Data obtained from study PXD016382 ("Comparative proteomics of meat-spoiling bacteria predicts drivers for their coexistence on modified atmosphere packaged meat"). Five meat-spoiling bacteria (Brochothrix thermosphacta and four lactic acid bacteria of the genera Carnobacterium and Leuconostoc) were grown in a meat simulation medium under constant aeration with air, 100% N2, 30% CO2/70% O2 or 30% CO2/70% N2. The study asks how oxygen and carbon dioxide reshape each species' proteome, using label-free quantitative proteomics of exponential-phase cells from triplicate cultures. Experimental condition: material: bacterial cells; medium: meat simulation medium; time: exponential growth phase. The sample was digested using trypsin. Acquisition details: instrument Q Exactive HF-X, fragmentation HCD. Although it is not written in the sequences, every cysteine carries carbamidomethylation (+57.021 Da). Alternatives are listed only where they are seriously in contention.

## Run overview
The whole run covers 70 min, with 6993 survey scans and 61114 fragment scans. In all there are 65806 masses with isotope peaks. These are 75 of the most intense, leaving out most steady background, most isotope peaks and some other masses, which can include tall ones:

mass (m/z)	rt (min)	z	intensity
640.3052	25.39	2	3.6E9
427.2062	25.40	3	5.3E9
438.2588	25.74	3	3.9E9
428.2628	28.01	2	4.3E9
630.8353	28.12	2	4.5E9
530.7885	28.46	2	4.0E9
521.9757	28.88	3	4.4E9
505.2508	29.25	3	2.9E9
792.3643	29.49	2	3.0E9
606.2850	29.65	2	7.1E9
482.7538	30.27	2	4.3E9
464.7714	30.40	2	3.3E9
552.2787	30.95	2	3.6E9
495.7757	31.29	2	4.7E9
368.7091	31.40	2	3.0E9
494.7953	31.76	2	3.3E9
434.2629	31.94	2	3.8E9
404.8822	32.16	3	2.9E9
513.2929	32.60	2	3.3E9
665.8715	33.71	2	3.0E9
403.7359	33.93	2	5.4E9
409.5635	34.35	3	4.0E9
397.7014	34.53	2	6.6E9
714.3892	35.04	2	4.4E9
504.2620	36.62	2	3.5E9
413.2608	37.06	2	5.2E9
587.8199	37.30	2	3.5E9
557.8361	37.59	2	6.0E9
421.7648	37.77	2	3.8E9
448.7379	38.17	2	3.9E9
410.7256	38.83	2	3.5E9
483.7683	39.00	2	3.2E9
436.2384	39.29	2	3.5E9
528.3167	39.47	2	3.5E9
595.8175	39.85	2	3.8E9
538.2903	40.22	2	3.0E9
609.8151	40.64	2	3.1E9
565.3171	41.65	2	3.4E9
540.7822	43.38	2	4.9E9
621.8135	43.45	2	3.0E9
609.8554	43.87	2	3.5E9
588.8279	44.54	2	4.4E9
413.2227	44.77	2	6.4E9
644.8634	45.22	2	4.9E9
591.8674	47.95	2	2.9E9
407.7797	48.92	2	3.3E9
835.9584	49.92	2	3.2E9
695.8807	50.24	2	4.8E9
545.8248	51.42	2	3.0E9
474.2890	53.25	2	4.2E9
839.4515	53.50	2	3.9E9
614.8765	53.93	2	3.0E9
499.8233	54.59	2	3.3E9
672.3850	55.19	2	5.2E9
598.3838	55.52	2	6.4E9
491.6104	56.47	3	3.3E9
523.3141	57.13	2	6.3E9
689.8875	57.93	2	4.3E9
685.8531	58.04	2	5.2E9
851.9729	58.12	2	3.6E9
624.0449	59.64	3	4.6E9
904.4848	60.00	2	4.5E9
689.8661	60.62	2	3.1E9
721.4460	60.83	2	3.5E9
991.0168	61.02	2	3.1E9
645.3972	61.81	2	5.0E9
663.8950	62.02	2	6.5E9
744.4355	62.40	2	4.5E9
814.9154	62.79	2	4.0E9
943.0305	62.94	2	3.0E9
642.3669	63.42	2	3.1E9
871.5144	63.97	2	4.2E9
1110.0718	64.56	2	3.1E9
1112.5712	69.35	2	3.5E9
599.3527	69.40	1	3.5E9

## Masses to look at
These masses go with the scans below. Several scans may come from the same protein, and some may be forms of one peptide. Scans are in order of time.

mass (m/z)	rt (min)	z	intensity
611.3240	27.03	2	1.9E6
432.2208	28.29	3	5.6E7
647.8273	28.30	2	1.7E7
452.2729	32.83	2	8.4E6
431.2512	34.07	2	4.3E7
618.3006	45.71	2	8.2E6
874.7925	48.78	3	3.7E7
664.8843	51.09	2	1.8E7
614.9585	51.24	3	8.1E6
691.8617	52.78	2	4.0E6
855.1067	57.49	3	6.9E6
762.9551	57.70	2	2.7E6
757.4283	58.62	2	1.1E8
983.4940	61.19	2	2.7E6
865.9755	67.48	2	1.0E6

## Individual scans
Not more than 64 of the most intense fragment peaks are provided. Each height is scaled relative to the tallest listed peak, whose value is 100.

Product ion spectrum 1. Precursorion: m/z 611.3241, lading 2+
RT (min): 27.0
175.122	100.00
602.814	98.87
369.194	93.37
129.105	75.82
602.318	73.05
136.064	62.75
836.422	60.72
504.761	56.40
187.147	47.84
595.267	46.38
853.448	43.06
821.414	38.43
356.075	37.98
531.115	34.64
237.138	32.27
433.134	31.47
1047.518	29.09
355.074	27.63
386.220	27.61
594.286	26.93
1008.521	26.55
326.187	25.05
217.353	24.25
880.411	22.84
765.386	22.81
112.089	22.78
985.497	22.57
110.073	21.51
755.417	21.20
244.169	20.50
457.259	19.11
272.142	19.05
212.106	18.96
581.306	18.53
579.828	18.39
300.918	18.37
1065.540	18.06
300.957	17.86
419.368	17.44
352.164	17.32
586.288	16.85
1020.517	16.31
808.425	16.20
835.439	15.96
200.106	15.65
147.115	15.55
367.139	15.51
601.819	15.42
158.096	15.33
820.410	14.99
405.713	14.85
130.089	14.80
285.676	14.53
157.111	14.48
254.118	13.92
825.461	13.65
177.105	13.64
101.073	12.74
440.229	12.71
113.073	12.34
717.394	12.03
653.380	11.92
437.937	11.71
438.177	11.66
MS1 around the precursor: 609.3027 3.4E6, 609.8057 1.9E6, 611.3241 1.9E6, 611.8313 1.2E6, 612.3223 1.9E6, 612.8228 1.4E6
Proposed sequence: unknown

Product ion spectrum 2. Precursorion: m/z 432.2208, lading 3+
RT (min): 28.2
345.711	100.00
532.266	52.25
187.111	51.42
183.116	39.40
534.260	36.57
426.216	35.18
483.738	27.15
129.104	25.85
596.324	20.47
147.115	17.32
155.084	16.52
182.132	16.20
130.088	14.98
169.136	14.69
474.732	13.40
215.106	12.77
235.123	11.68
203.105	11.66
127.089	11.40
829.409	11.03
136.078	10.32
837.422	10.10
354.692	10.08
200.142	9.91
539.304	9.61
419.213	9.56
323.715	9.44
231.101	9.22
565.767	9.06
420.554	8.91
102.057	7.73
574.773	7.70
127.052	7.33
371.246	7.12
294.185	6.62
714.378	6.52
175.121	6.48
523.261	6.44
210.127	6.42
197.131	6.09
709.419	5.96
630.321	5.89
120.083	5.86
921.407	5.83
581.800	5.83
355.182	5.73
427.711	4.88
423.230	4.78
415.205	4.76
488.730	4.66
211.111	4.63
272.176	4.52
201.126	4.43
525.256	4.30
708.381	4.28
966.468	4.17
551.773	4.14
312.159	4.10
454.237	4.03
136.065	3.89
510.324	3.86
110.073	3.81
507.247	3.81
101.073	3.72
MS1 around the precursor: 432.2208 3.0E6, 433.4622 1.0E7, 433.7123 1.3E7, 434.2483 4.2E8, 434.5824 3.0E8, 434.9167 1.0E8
Proposed sequence: QVTEEERFEK
Assignment confidence: high, 99%
Competing matches: none close
Source protein: Carboxymuconolactone decarboxylase family protein (CKN69_06390, A0A2R8A2S7)
Annotated peaks:
  101.073 a1
  102.057 immonium E
  120.083 immonium F
  129.104 y1-H2O
  130.088 y1-NH3
  147.115 y1
  200.142 a2
  210.127 b2-H2O
  211.111 b2-NH3
  312.159 b3-NH3
  354.692 y5++
  419.213 y6++
  423.230 y3
  426.216 prec-H2O+++
  427.711 b7-H2O++
  474.732 y7-H2O++
  483.738 y7++
  525.256 y8-H2O++
  534.260 y8++
  565.767 b9-H2O++
  574.773 b9++
  708.381 y5
  837.422 y6
  966.468 y7

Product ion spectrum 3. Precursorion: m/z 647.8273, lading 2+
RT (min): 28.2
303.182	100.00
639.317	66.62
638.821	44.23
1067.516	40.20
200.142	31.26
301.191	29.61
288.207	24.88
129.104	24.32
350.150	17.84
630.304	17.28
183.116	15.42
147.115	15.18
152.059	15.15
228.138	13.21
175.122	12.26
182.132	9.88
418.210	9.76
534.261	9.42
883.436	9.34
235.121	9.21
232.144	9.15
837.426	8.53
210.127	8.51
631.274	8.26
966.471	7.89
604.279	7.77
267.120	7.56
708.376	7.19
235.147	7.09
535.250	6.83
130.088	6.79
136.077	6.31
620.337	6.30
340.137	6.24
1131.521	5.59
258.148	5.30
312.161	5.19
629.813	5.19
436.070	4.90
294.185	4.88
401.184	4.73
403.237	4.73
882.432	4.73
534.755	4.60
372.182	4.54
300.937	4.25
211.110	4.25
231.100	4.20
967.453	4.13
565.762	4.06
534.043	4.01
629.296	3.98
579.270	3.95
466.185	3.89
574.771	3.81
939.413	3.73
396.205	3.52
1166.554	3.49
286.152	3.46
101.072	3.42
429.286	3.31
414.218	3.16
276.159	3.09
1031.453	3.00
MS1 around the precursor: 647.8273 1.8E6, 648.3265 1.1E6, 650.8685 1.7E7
Same neutral mass as scan 2, at another charge and at about the same time. Recurring here: that scan's b9++, y1, y5, y6, y7 and y8++.
Proposed sequence: QVTEEERFEK
Assignment confidence: high, 99%
Competing matches: none close
Source protein: Carboxymuconolactone decarboxylase family protein (CKN69_06390, A0A2R8A2S7)
Annotated peaks:
  101.072 a1
  129.104 y1-H2O
  130.088 y1-NH3
  147.115 y1
  200.142 a2
  210.127 b2-H2O
  211.110 b2-NH3
  228.138 b2
  231.100 internal TE
  258.148 y2-H2O
  276.159 y2
  301.191 a3
  312.161 b3-NH3
  534.261 y8++
  565.762 b9-H2O++
  574.771 b9++
  638.821 prec-H2O++
  639.317 prec-NH3++
  708.376 y5
  837.426 y6
  966.471 y7
  1067.516 y8
  1131.521 b9-NH3

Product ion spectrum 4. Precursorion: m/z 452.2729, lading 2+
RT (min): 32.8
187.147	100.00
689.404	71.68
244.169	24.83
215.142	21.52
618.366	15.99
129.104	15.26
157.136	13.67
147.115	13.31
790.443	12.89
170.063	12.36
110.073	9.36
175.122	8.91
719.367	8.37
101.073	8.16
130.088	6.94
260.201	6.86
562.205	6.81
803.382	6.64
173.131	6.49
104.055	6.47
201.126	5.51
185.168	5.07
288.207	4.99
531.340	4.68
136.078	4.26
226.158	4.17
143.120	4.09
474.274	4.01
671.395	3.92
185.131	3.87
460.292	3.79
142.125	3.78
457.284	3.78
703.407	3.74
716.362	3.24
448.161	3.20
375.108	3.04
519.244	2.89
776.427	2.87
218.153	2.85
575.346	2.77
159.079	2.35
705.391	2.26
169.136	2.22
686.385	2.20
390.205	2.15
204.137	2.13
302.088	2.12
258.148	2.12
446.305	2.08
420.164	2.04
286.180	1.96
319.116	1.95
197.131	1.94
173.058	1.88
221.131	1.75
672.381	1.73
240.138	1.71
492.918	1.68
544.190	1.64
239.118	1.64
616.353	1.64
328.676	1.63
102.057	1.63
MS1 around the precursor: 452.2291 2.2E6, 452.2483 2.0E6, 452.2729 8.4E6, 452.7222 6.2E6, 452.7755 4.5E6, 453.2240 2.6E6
Proposed sequence: TIASATAIR
Assignment confidence: high, 99%
Competing matches: none close
Source protein: tRNA(Met) cytidine acetate ligase (tmcAL, A0A7Z8G4C6)
Annotated peaks:
  157.136 internal IA-CO
  159.079 internal AS
  175.122 y1
  185.131 internal IA
  187.147 a2
  197.131 b2-H2O
  215.142 b2
  286.180 b3
  288.207 y2
  460.292 y4
  618.366 y6
  671.395 y7-H2O
  672.381 y7-NH3
  689.404 y7
Probable second peptide in the scan: ISQESVLK (2+), giving y1 147.115, b2 201.126, y2 260.201, y4 446.305, y5 575.346, y6 703.407, y7 790.443

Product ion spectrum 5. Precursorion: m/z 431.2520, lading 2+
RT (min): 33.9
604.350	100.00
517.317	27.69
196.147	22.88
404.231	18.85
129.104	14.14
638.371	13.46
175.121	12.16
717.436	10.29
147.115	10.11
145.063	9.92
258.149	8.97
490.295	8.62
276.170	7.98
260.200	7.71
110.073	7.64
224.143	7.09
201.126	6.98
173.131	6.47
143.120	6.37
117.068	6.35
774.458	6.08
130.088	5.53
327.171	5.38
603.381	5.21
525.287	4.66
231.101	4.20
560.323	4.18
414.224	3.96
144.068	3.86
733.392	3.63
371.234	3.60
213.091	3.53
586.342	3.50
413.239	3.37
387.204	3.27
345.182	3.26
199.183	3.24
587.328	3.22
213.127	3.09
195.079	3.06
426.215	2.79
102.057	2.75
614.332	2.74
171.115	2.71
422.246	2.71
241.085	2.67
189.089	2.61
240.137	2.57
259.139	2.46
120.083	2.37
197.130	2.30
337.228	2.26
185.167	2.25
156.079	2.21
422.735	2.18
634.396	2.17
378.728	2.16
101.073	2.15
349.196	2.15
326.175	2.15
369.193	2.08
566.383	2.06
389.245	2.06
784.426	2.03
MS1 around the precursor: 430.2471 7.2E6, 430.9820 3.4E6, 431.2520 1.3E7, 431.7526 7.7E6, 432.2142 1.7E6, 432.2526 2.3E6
Proposed sequence: SGLSLQTR
Assignment confidence: fairly high, 90%
Competing matches: none close
Source protein: Carboxymuconolactone decarboxylase family protein (CKN69_06390, A0A2R8A2S7)
Annotated peaks:
  101.073 immonium Q
  117.068 a2
  143.120 internal GL-CO
  145.063 b2
  171.115 internal GL
  173.131 internal LS-CO
  175.121 y1
  201.126 internal LS
  240.137 b3-H2O
  258.149 b3
  276.170 y2
  327.171 b4-H2O
  345.182 b4
  371.234 internal GLSL
  378.728 y7-H2O++
  387.204 y3-NH3
  404.231 y3
  422.246 prec-H2O++
  422.735 prec-NH3++
  517.317 y4
  586.342 y5-H2O
  587.328 y5-NH3
  604.350 y5
  717.436 y6
  774.458 y7

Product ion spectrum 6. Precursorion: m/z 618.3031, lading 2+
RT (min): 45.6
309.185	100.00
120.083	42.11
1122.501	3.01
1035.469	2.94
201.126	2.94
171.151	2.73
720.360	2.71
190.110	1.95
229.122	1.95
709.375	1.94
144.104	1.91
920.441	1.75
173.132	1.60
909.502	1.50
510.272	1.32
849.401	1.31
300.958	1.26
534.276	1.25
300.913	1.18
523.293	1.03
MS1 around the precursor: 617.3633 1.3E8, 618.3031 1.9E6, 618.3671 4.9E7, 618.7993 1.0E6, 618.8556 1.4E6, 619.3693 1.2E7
Proposed sequence: ISDAEWEVMR
Assignment confidence: fairly high, 90%
Competing matches: none close
Source protein: CopY/TcrY family copper transport repressor (CKN69_07670, A0A2R8A0A6)
Annotated peaks:
  173.132 a2
  201.126 b2
  534.276 y4
  720.360 y5
  849.401 y6
  920.441 y7
  1035.469 y8
  1122.501 y9

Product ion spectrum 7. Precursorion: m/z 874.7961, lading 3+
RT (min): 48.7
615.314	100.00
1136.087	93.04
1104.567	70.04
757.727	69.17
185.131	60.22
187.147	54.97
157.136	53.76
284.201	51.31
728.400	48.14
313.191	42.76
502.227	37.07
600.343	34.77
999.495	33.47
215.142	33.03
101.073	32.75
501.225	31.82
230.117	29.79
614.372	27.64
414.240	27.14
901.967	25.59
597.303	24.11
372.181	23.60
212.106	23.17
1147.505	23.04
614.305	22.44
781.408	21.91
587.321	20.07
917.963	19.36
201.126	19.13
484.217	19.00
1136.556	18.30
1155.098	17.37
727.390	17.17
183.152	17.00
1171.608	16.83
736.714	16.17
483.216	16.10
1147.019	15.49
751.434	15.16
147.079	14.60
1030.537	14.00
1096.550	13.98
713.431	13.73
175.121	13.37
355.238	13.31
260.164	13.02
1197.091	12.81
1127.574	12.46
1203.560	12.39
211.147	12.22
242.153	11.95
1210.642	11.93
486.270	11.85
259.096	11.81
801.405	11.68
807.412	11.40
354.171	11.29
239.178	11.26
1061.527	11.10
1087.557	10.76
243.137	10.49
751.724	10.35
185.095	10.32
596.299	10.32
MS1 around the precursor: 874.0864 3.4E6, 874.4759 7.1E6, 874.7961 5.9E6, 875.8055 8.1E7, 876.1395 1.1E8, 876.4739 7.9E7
Proposed sequence: AIQTPIYGDEIQQAHQDLPENLK picked at isotope +1
Assignment confidence: fairly high, 90%
Competing matches: none close
Source protein: Carboxymuconolactone decarboxylase family protein (CKN69_06390, A0A2R8A2S7)
Annotated peaks:
  101.073 immonium Q
  157.136 a2
  185.131 b2
  313.191 b3
  414.240 b4
  600.343 y5
  713.431 y6
  917.963 y16++
  999.495 y17++
  1104.567 y19++
  1155.098 y20++

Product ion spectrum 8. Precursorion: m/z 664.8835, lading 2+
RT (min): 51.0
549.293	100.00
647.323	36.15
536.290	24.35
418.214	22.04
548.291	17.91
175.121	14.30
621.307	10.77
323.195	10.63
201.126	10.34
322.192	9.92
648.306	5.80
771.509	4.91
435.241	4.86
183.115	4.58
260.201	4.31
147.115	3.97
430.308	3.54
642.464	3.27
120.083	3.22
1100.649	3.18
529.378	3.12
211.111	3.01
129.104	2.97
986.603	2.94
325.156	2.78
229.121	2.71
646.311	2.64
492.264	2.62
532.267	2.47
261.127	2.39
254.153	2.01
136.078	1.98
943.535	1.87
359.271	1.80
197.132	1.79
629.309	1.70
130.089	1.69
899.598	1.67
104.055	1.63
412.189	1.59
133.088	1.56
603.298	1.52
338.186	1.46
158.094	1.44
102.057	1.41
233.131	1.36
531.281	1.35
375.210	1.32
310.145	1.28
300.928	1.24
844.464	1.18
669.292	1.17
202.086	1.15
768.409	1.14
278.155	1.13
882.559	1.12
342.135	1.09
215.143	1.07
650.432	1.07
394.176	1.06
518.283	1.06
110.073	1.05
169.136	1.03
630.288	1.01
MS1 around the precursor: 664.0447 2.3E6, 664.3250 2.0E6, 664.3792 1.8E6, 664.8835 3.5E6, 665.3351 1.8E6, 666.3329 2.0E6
Proposed sequence: EVNSQEIVAVLK
Assignment confidence: fairly high, 90%
Competing matches: none close
Source protein: CopY/TcrY family copper transport repressor (CKN69_07670, A0A2R8A0A6)
Annotated peaks:
  102.057 a1
  129.104 y1-H2O
  130.089 y1-NH3
  147.115 y1
  201.126 a2
  211.111 b2-H2O
  229.121 b2
  260.201 y2
  325.156 b3-H2O
  359.271 y3
  412.189 b4-H2O
  430.308 y4
  529.378 y5
  642.464 y6
  669.292 b6-H2O
  771.509 y7
  986.603 y9
  1100.649 y10

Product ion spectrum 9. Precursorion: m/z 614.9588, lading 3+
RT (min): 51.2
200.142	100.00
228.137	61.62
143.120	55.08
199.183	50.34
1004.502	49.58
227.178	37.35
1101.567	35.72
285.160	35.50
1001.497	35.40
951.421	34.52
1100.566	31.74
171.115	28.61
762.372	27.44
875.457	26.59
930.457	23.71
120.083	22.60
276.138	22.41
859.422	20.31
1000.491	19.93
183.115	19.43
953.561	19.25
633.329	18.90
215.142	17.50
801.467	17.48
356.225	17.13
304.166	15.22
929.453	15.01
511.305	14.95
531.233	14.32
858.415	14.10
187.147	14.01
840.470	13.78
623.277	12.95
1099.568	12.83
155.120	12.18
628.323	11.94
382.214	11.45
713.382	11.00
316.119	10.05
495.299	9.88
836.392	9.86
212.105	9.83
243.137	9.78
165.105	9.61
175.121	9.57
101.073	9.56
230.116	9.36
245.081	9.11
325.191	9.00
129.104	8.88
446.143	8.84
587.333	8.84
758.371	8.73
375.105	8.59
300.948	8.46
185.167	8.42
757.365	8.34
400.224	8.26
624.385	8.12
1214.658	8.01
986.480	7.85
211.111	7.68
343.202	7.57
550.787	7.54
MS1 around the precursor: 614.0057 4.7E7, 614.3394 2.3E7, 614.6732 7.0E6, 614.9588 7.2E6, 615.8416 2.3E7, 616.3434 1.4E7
Proposed sequence: none found

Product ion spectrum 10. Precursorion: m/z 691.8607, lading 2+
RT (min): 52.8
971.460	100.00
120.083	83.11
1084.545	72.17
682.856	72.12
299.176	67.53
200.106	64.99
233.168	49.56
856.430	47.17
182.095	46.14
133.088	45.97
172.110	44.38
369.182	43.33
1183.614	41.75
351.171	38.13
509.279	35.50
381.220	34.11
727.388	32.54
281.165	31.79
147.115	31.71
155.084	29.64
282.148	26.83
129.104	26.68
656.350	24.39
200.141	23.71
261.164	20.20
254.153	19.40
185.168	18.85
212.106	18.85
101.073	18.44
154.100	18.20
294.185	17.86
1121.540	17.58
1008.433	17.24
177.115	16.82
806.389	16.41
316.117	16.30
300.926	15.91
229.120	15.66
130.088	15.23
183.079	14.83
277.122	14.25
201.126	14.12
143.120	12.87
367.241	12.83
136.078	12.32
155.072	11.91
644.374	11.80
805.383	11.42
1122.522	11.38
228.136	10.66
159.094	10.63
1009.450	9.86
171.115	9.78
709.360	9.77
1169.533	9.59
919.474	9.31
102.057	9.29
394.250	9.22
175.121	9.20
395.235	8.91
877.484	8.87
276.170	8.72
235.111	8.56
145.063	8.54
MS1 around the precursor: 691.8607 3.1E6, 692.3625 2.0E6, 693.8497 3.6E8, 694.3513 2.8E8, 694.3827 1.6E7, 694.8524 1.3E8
Proposed sequence: QAVIDEAFQSFK
Assignment confidence: high, 99%
Competing matches: none close
Source protein: tRNA(Met) cytidine acetate ligase (tmcAL, A0A7Z8G4C6)
Annotated peaks:
  101.073 a1
  102.057 immonium E
  120.083 immonium F
  129.104 y1-H2O
  130.088 y1-NH3
  143.120 internal AV-CO
  147.115 y1
  171.115 internal AV
  172.110 a2
  182.095 b2-H2O
  183.079 b2-NH3
  200.106 b2
  201.126 internal ID-CO
  229.120 internal ID
  235.111 internal SF
  281.165 b3-H2O
  282.148 b3-NH3
  294.185 y2
  299.176 b3
  316.117 internal DEA
  381.220 y3
  394.250 b4-H2O
  395.235 b4-NH3
  509.279 y4
  656.350 y5
  682.856 prec-H2O++
  709.360 b7-H2O
  727.388 y6
  856.430 y7
  971.460 y8
  1084.545 y9
  1183.614 y10

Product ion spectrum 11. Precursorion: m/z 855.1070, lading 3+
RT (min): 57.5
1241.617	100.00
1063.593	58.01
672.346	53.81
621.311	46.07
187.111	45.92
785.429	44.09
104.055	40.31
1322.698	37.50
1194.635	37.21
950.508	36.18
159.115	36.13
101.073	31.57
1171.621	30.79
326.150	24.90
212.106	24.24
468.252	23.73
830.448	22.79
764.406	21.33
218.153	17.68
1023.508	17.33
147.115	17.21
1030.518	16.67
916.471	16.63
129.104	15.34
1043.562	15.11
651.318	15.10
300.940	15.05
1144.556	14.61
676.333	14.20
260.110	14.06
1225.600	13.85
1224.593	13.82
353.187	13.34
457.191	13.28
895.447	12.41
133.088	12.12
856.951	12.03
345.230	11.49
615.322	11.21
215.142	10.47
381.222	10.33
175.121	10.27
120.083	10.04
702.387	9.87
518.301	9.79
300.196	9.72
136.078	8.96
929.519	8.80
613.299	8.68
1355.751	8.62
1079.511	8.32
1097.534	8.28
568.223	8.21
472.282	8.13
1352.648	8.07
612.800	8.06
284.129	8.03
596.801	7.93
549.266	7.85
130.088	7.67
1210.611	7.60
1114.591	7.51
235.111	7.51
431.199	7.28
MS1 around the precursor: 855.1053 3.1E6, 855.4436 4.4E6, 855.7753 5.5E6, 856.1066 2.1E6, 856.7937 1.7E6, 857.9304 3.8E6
Proposed sequence: SVLPTHSIDLMQPNNMLGFSYAK
Assignment confidence: high, 99%
Competing matches: none close
Source protein: tRNA(Met) cytidine acetate ligase (tmcAL, A0A7Z8G4C6)
Annotated peaks:
  101.073 immonium Q
  104.055 immonium M
  120.083 immonium F
  129.104 y1-H2O
  130.088 y1-NH3
  136.078 immonium Y
  147.115 y1
  159.115 a2
  187.111 b2
  212.106 internal PN
  218.153 y2
  235.111 internal FS
  260.110 internal MQ
  300.196 b3
  326.150 internal THS
  381.222 y3
  457.191 internal PNNM
  468.252 y4
  612.800 y11-NH3++
  613.299 y11-NH3++ 13C
  615.322 y5
  621.311 y11++
  651.318 internal PTHSID
  672.346 y6
  676.333 y12-H2O++
  785.429 y7
  916.471 y8
  950.508 b9
  1030.518 y9
  1063.593 b10
  1144.556 y10
  1194.635 b11
  1224.593 y11-NH3
  1225.600 y11-NH3 13C
  1241.617 y11
  1322.698 b12
  1352.648 y12-NH3

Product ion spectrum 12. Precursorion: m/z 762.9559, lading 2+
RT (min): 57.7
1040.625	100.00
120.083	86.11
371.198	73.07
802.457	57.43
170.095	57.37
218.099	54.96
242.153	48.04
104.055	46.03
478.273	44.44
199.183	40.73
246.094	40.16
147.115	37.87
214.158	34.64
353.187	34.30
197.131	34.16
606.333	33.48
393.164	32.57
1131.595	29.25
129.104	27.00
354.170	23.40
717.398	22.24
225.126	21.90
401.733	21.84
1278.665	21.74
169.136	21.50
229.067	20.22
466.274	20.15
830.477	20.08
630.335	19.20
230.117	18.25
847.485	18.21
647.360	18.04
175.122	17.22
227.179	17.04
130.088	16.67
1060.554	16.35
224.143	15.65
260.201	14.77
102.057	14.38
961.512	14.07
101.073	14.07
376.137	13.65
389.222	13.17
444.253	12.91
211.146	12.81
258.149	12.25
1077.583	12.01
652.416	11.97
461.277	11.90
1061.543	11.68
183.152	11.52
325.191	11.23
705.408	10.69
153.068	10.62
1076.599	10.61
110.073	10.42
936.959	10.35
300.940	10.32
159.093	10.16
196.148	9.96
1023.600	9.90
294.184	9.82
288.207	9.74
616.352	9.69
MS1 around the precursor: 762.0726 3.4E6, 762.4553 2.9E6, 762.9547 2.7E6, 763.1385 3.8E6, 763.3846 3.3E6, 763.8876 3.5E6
Proposed sequence: QLEIPLITNINQK picked at isotope +1
Assignment confidence: fairly high, 95%
Competing matches: none close
Source protein: tRNA(Met) cytidine acetate ligase (tmcAL, A0A7Z8G4C6)
Annotated peaks:
  101.073 a1
  102.057 immonium E
  129.104 y1-H2O
  130.088 y1-NH3
  147.115 y1
  214.158 a2
  224.143 b2-H2O
  225.126 b2-NH3
  242.153 b2
  258.149 y2-NH3
  353.187 b3-H2O
  354.170 b3-NH3
  371.198 b3
  389.222 y3
  466.274 b4-H2O
  616.352 y5
  652.416 internal PLITNI
  717.398 y6
  830.477 y7
  1023.600 y9-NH3
  1040.625 y9

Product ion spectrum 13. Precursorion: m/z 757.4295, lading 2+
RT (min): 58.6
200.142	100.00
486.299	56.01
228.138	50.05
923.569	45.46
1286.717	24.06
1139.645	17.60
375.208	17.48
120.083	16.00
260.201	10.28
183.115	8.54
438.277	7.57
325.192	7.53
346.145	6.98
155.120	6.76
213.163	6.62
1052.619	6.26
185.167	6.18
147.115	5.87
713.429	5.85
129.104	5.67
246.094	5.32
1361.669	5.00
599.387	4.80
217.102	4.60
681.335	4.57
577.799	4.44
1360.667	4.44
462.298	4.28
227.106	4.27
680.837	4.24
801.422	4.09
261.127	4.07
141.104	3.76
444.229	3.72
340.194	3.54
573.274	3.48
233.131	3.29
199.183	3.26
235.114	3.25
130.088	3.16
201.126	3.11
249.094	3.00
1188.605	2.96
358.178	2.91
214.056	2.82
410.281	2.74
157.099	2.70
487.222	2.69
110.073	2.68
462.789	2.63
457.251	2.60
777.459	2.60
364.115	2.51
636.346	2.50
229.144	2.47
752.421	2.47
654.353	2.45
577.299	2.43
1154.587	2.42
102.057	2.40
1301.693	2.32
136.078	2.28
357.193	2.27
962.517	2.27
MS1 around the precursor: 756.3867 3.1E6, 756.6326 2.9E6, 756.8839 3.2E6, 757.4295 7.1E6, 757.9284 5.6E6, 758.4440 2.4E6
Proposed sequence: NIFSEPLNIPEIK
Assignment confidence: high, 99%
Competing matches: none close
Source protein: Global transcriptional regulator Spx (spxA, A0AAW8RDK2)
Annotated peaks:
  102.057 immonium E
  120.083 immonium F
  129.104 y1-H2O
  130.088 y1-NH3
  147.115 y1
  200.142 a2
  227.106 internal EP
  228.138 b2
  229.144 b2 13C
  260.201 y2
  325.192 internal PLN
  340.194 internal EPL
  357.193 b3-H2O
  358.178 b3-NH3
  375.208 b3
  438.277 internal PLNI
  444.229 b4-H2O
  486.299 y4
  573.274 b5-H2O
  599.387 y5
  713.429 y6
  801.422 b7
  923.569 y8
  1052.619 y9
  1139.645 y10
  1286.717 y11

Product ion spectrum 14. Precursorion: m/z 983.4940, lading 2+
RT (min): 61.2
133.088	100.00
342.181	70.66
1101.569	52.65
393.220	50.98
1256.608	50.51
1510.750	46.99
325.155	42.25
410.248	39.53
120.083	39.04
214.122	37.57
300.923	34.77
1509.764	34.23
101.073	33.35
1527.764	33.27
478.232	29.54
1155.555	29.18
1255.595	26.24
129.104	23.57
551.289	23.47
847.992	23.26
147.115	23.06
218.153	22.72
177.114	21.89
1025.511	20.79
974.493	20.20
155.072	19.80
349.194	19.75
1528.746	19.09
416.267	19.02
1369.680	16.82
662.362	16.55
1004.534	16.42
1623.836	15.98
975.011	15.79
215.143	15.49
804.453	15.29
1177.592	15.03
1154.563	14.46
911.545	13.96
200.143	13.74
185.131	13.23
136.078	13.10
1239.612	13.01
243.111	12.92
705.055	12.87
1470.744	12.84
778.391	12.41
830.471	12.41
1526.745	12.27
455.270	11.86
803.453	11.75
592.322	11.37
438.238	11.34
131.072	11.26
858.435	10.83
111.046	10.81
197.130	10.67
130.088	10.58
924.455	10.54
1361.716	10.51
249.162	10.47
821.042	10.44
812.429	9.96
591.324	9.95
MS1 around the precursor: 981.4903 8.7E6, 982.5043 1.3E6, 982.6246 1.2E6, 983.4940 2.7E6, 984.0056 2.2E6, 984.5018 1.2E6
Proposed sequence: unknown

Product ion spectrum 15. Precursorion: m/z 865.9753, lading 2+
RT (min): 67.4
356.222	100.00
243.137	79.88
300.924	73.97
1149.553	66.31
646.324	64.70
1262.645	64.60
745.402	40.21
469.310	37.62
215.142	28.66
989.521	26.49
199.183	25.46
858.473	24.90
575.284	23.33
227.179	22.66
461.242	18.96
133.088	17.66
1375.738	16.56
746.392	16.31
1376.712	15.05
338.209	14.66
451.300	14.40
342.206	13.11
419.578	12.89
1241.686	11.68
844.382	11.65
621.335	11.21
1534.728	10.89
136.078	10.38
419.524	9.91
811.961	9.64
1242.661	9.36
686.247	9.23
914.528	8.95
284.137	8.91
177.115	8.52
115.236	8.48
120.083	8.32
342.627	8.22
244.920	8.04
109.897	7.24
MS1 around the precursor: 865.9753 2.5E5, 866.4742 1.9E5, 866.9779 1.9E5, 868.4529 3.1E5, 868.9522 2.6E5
Proposed sequence: ELLILCMLVANGQEK
Assignment confidence: high, 99%
Competing matches: none close
Source protein: Carboxymuconolactone decarboxylase family protein (CKN69_06390, A0A2R8A2S7)
Annotated peaks:
  199.183 internal LL-CO
  215.142 a2
  227.179 internal LL
  243.137 b2
  338.209 b3-H2O
  356.222 b3
  451.300 b4-H2O
  461.242 y4
  469.310 b4
  575.284 y5
  646.324 y6
  858.473 y8
  989.521 y9
  1149.553 y10
  1262.645 y11
  1375.738 y12

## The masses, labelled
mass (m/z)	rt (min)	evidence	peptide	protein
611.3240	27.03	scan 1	not assigned	-
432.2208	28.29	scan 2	QVTEEERFEK	Carboxymuconolactone decarboxylase family protein (A0A2R8A2S7)
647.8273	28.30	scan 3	QVTEEERFEK	Carboxymuconolactone decarboxylase family protein (A0A2R8A2S7)
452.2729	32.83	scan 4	TIASATAIR	tmcAL
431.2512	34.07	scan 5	SGLSLQTR	Carboxymuconolactone decarboxylase family protein (A0A2R8A2S7)
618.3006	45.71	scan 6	ISDAEWEVMR	CopY/TcrY family copper transport repressor (A0A2R8A0A6)
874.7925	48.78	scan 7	AIQTPIYGDEIQQAHQDLPENLK picked at isotope +1	Carboxymuconolactone decarboxylase family protein (A0A2R8A2S7)
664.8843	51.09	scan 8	EVNSQEIVAVLK	CopY/TcrY family copper transport repressor (A0A2R8A0A6)
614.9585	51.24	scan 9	not assigned	-
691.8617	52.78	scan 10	QAVIDEAFQSFK	tmcAL
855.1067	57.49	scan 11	SVLPTHSIDLMQPNNMLGFSYAK	tmcAL
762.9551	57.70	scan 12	QLEIPLITNINQK picked at isotope +1	tmcAL
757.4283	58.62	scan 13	NIFSEPLNIPEIK	spxA
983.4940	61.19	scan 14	not assigned	-
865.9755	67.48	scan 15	ELLILCMLVANGQEK	Carboxymuconolactone decarboxylase family protein (A0A2R8A2S7)

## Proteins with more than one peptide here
- Scans 2, 3, 5, 7 and 15: 4 peptides of Carboxymuconolactone decarboxylase family protein (CKN69_06390, A0A2R8A2S7). These scans cover residues 126-135, 138-160 and 179-201 of its 246 residues.
- Scans 4, 10, 11 and 12: 4 peptides of tRNA(Met) cytidine acetate ligase (tmcAL, A0A7Z8G4C6). These scans cover residues 121-132, 148-170, 200-208 and 346-358 of its 394 residues.
- Scans 6 and 8: 2 peptides of CopY/TcrY family copper transport repressor (CKN69_07670, A0A2R8A0A6). These scans cover residues 9-18 and 25-36 of its 146 residues.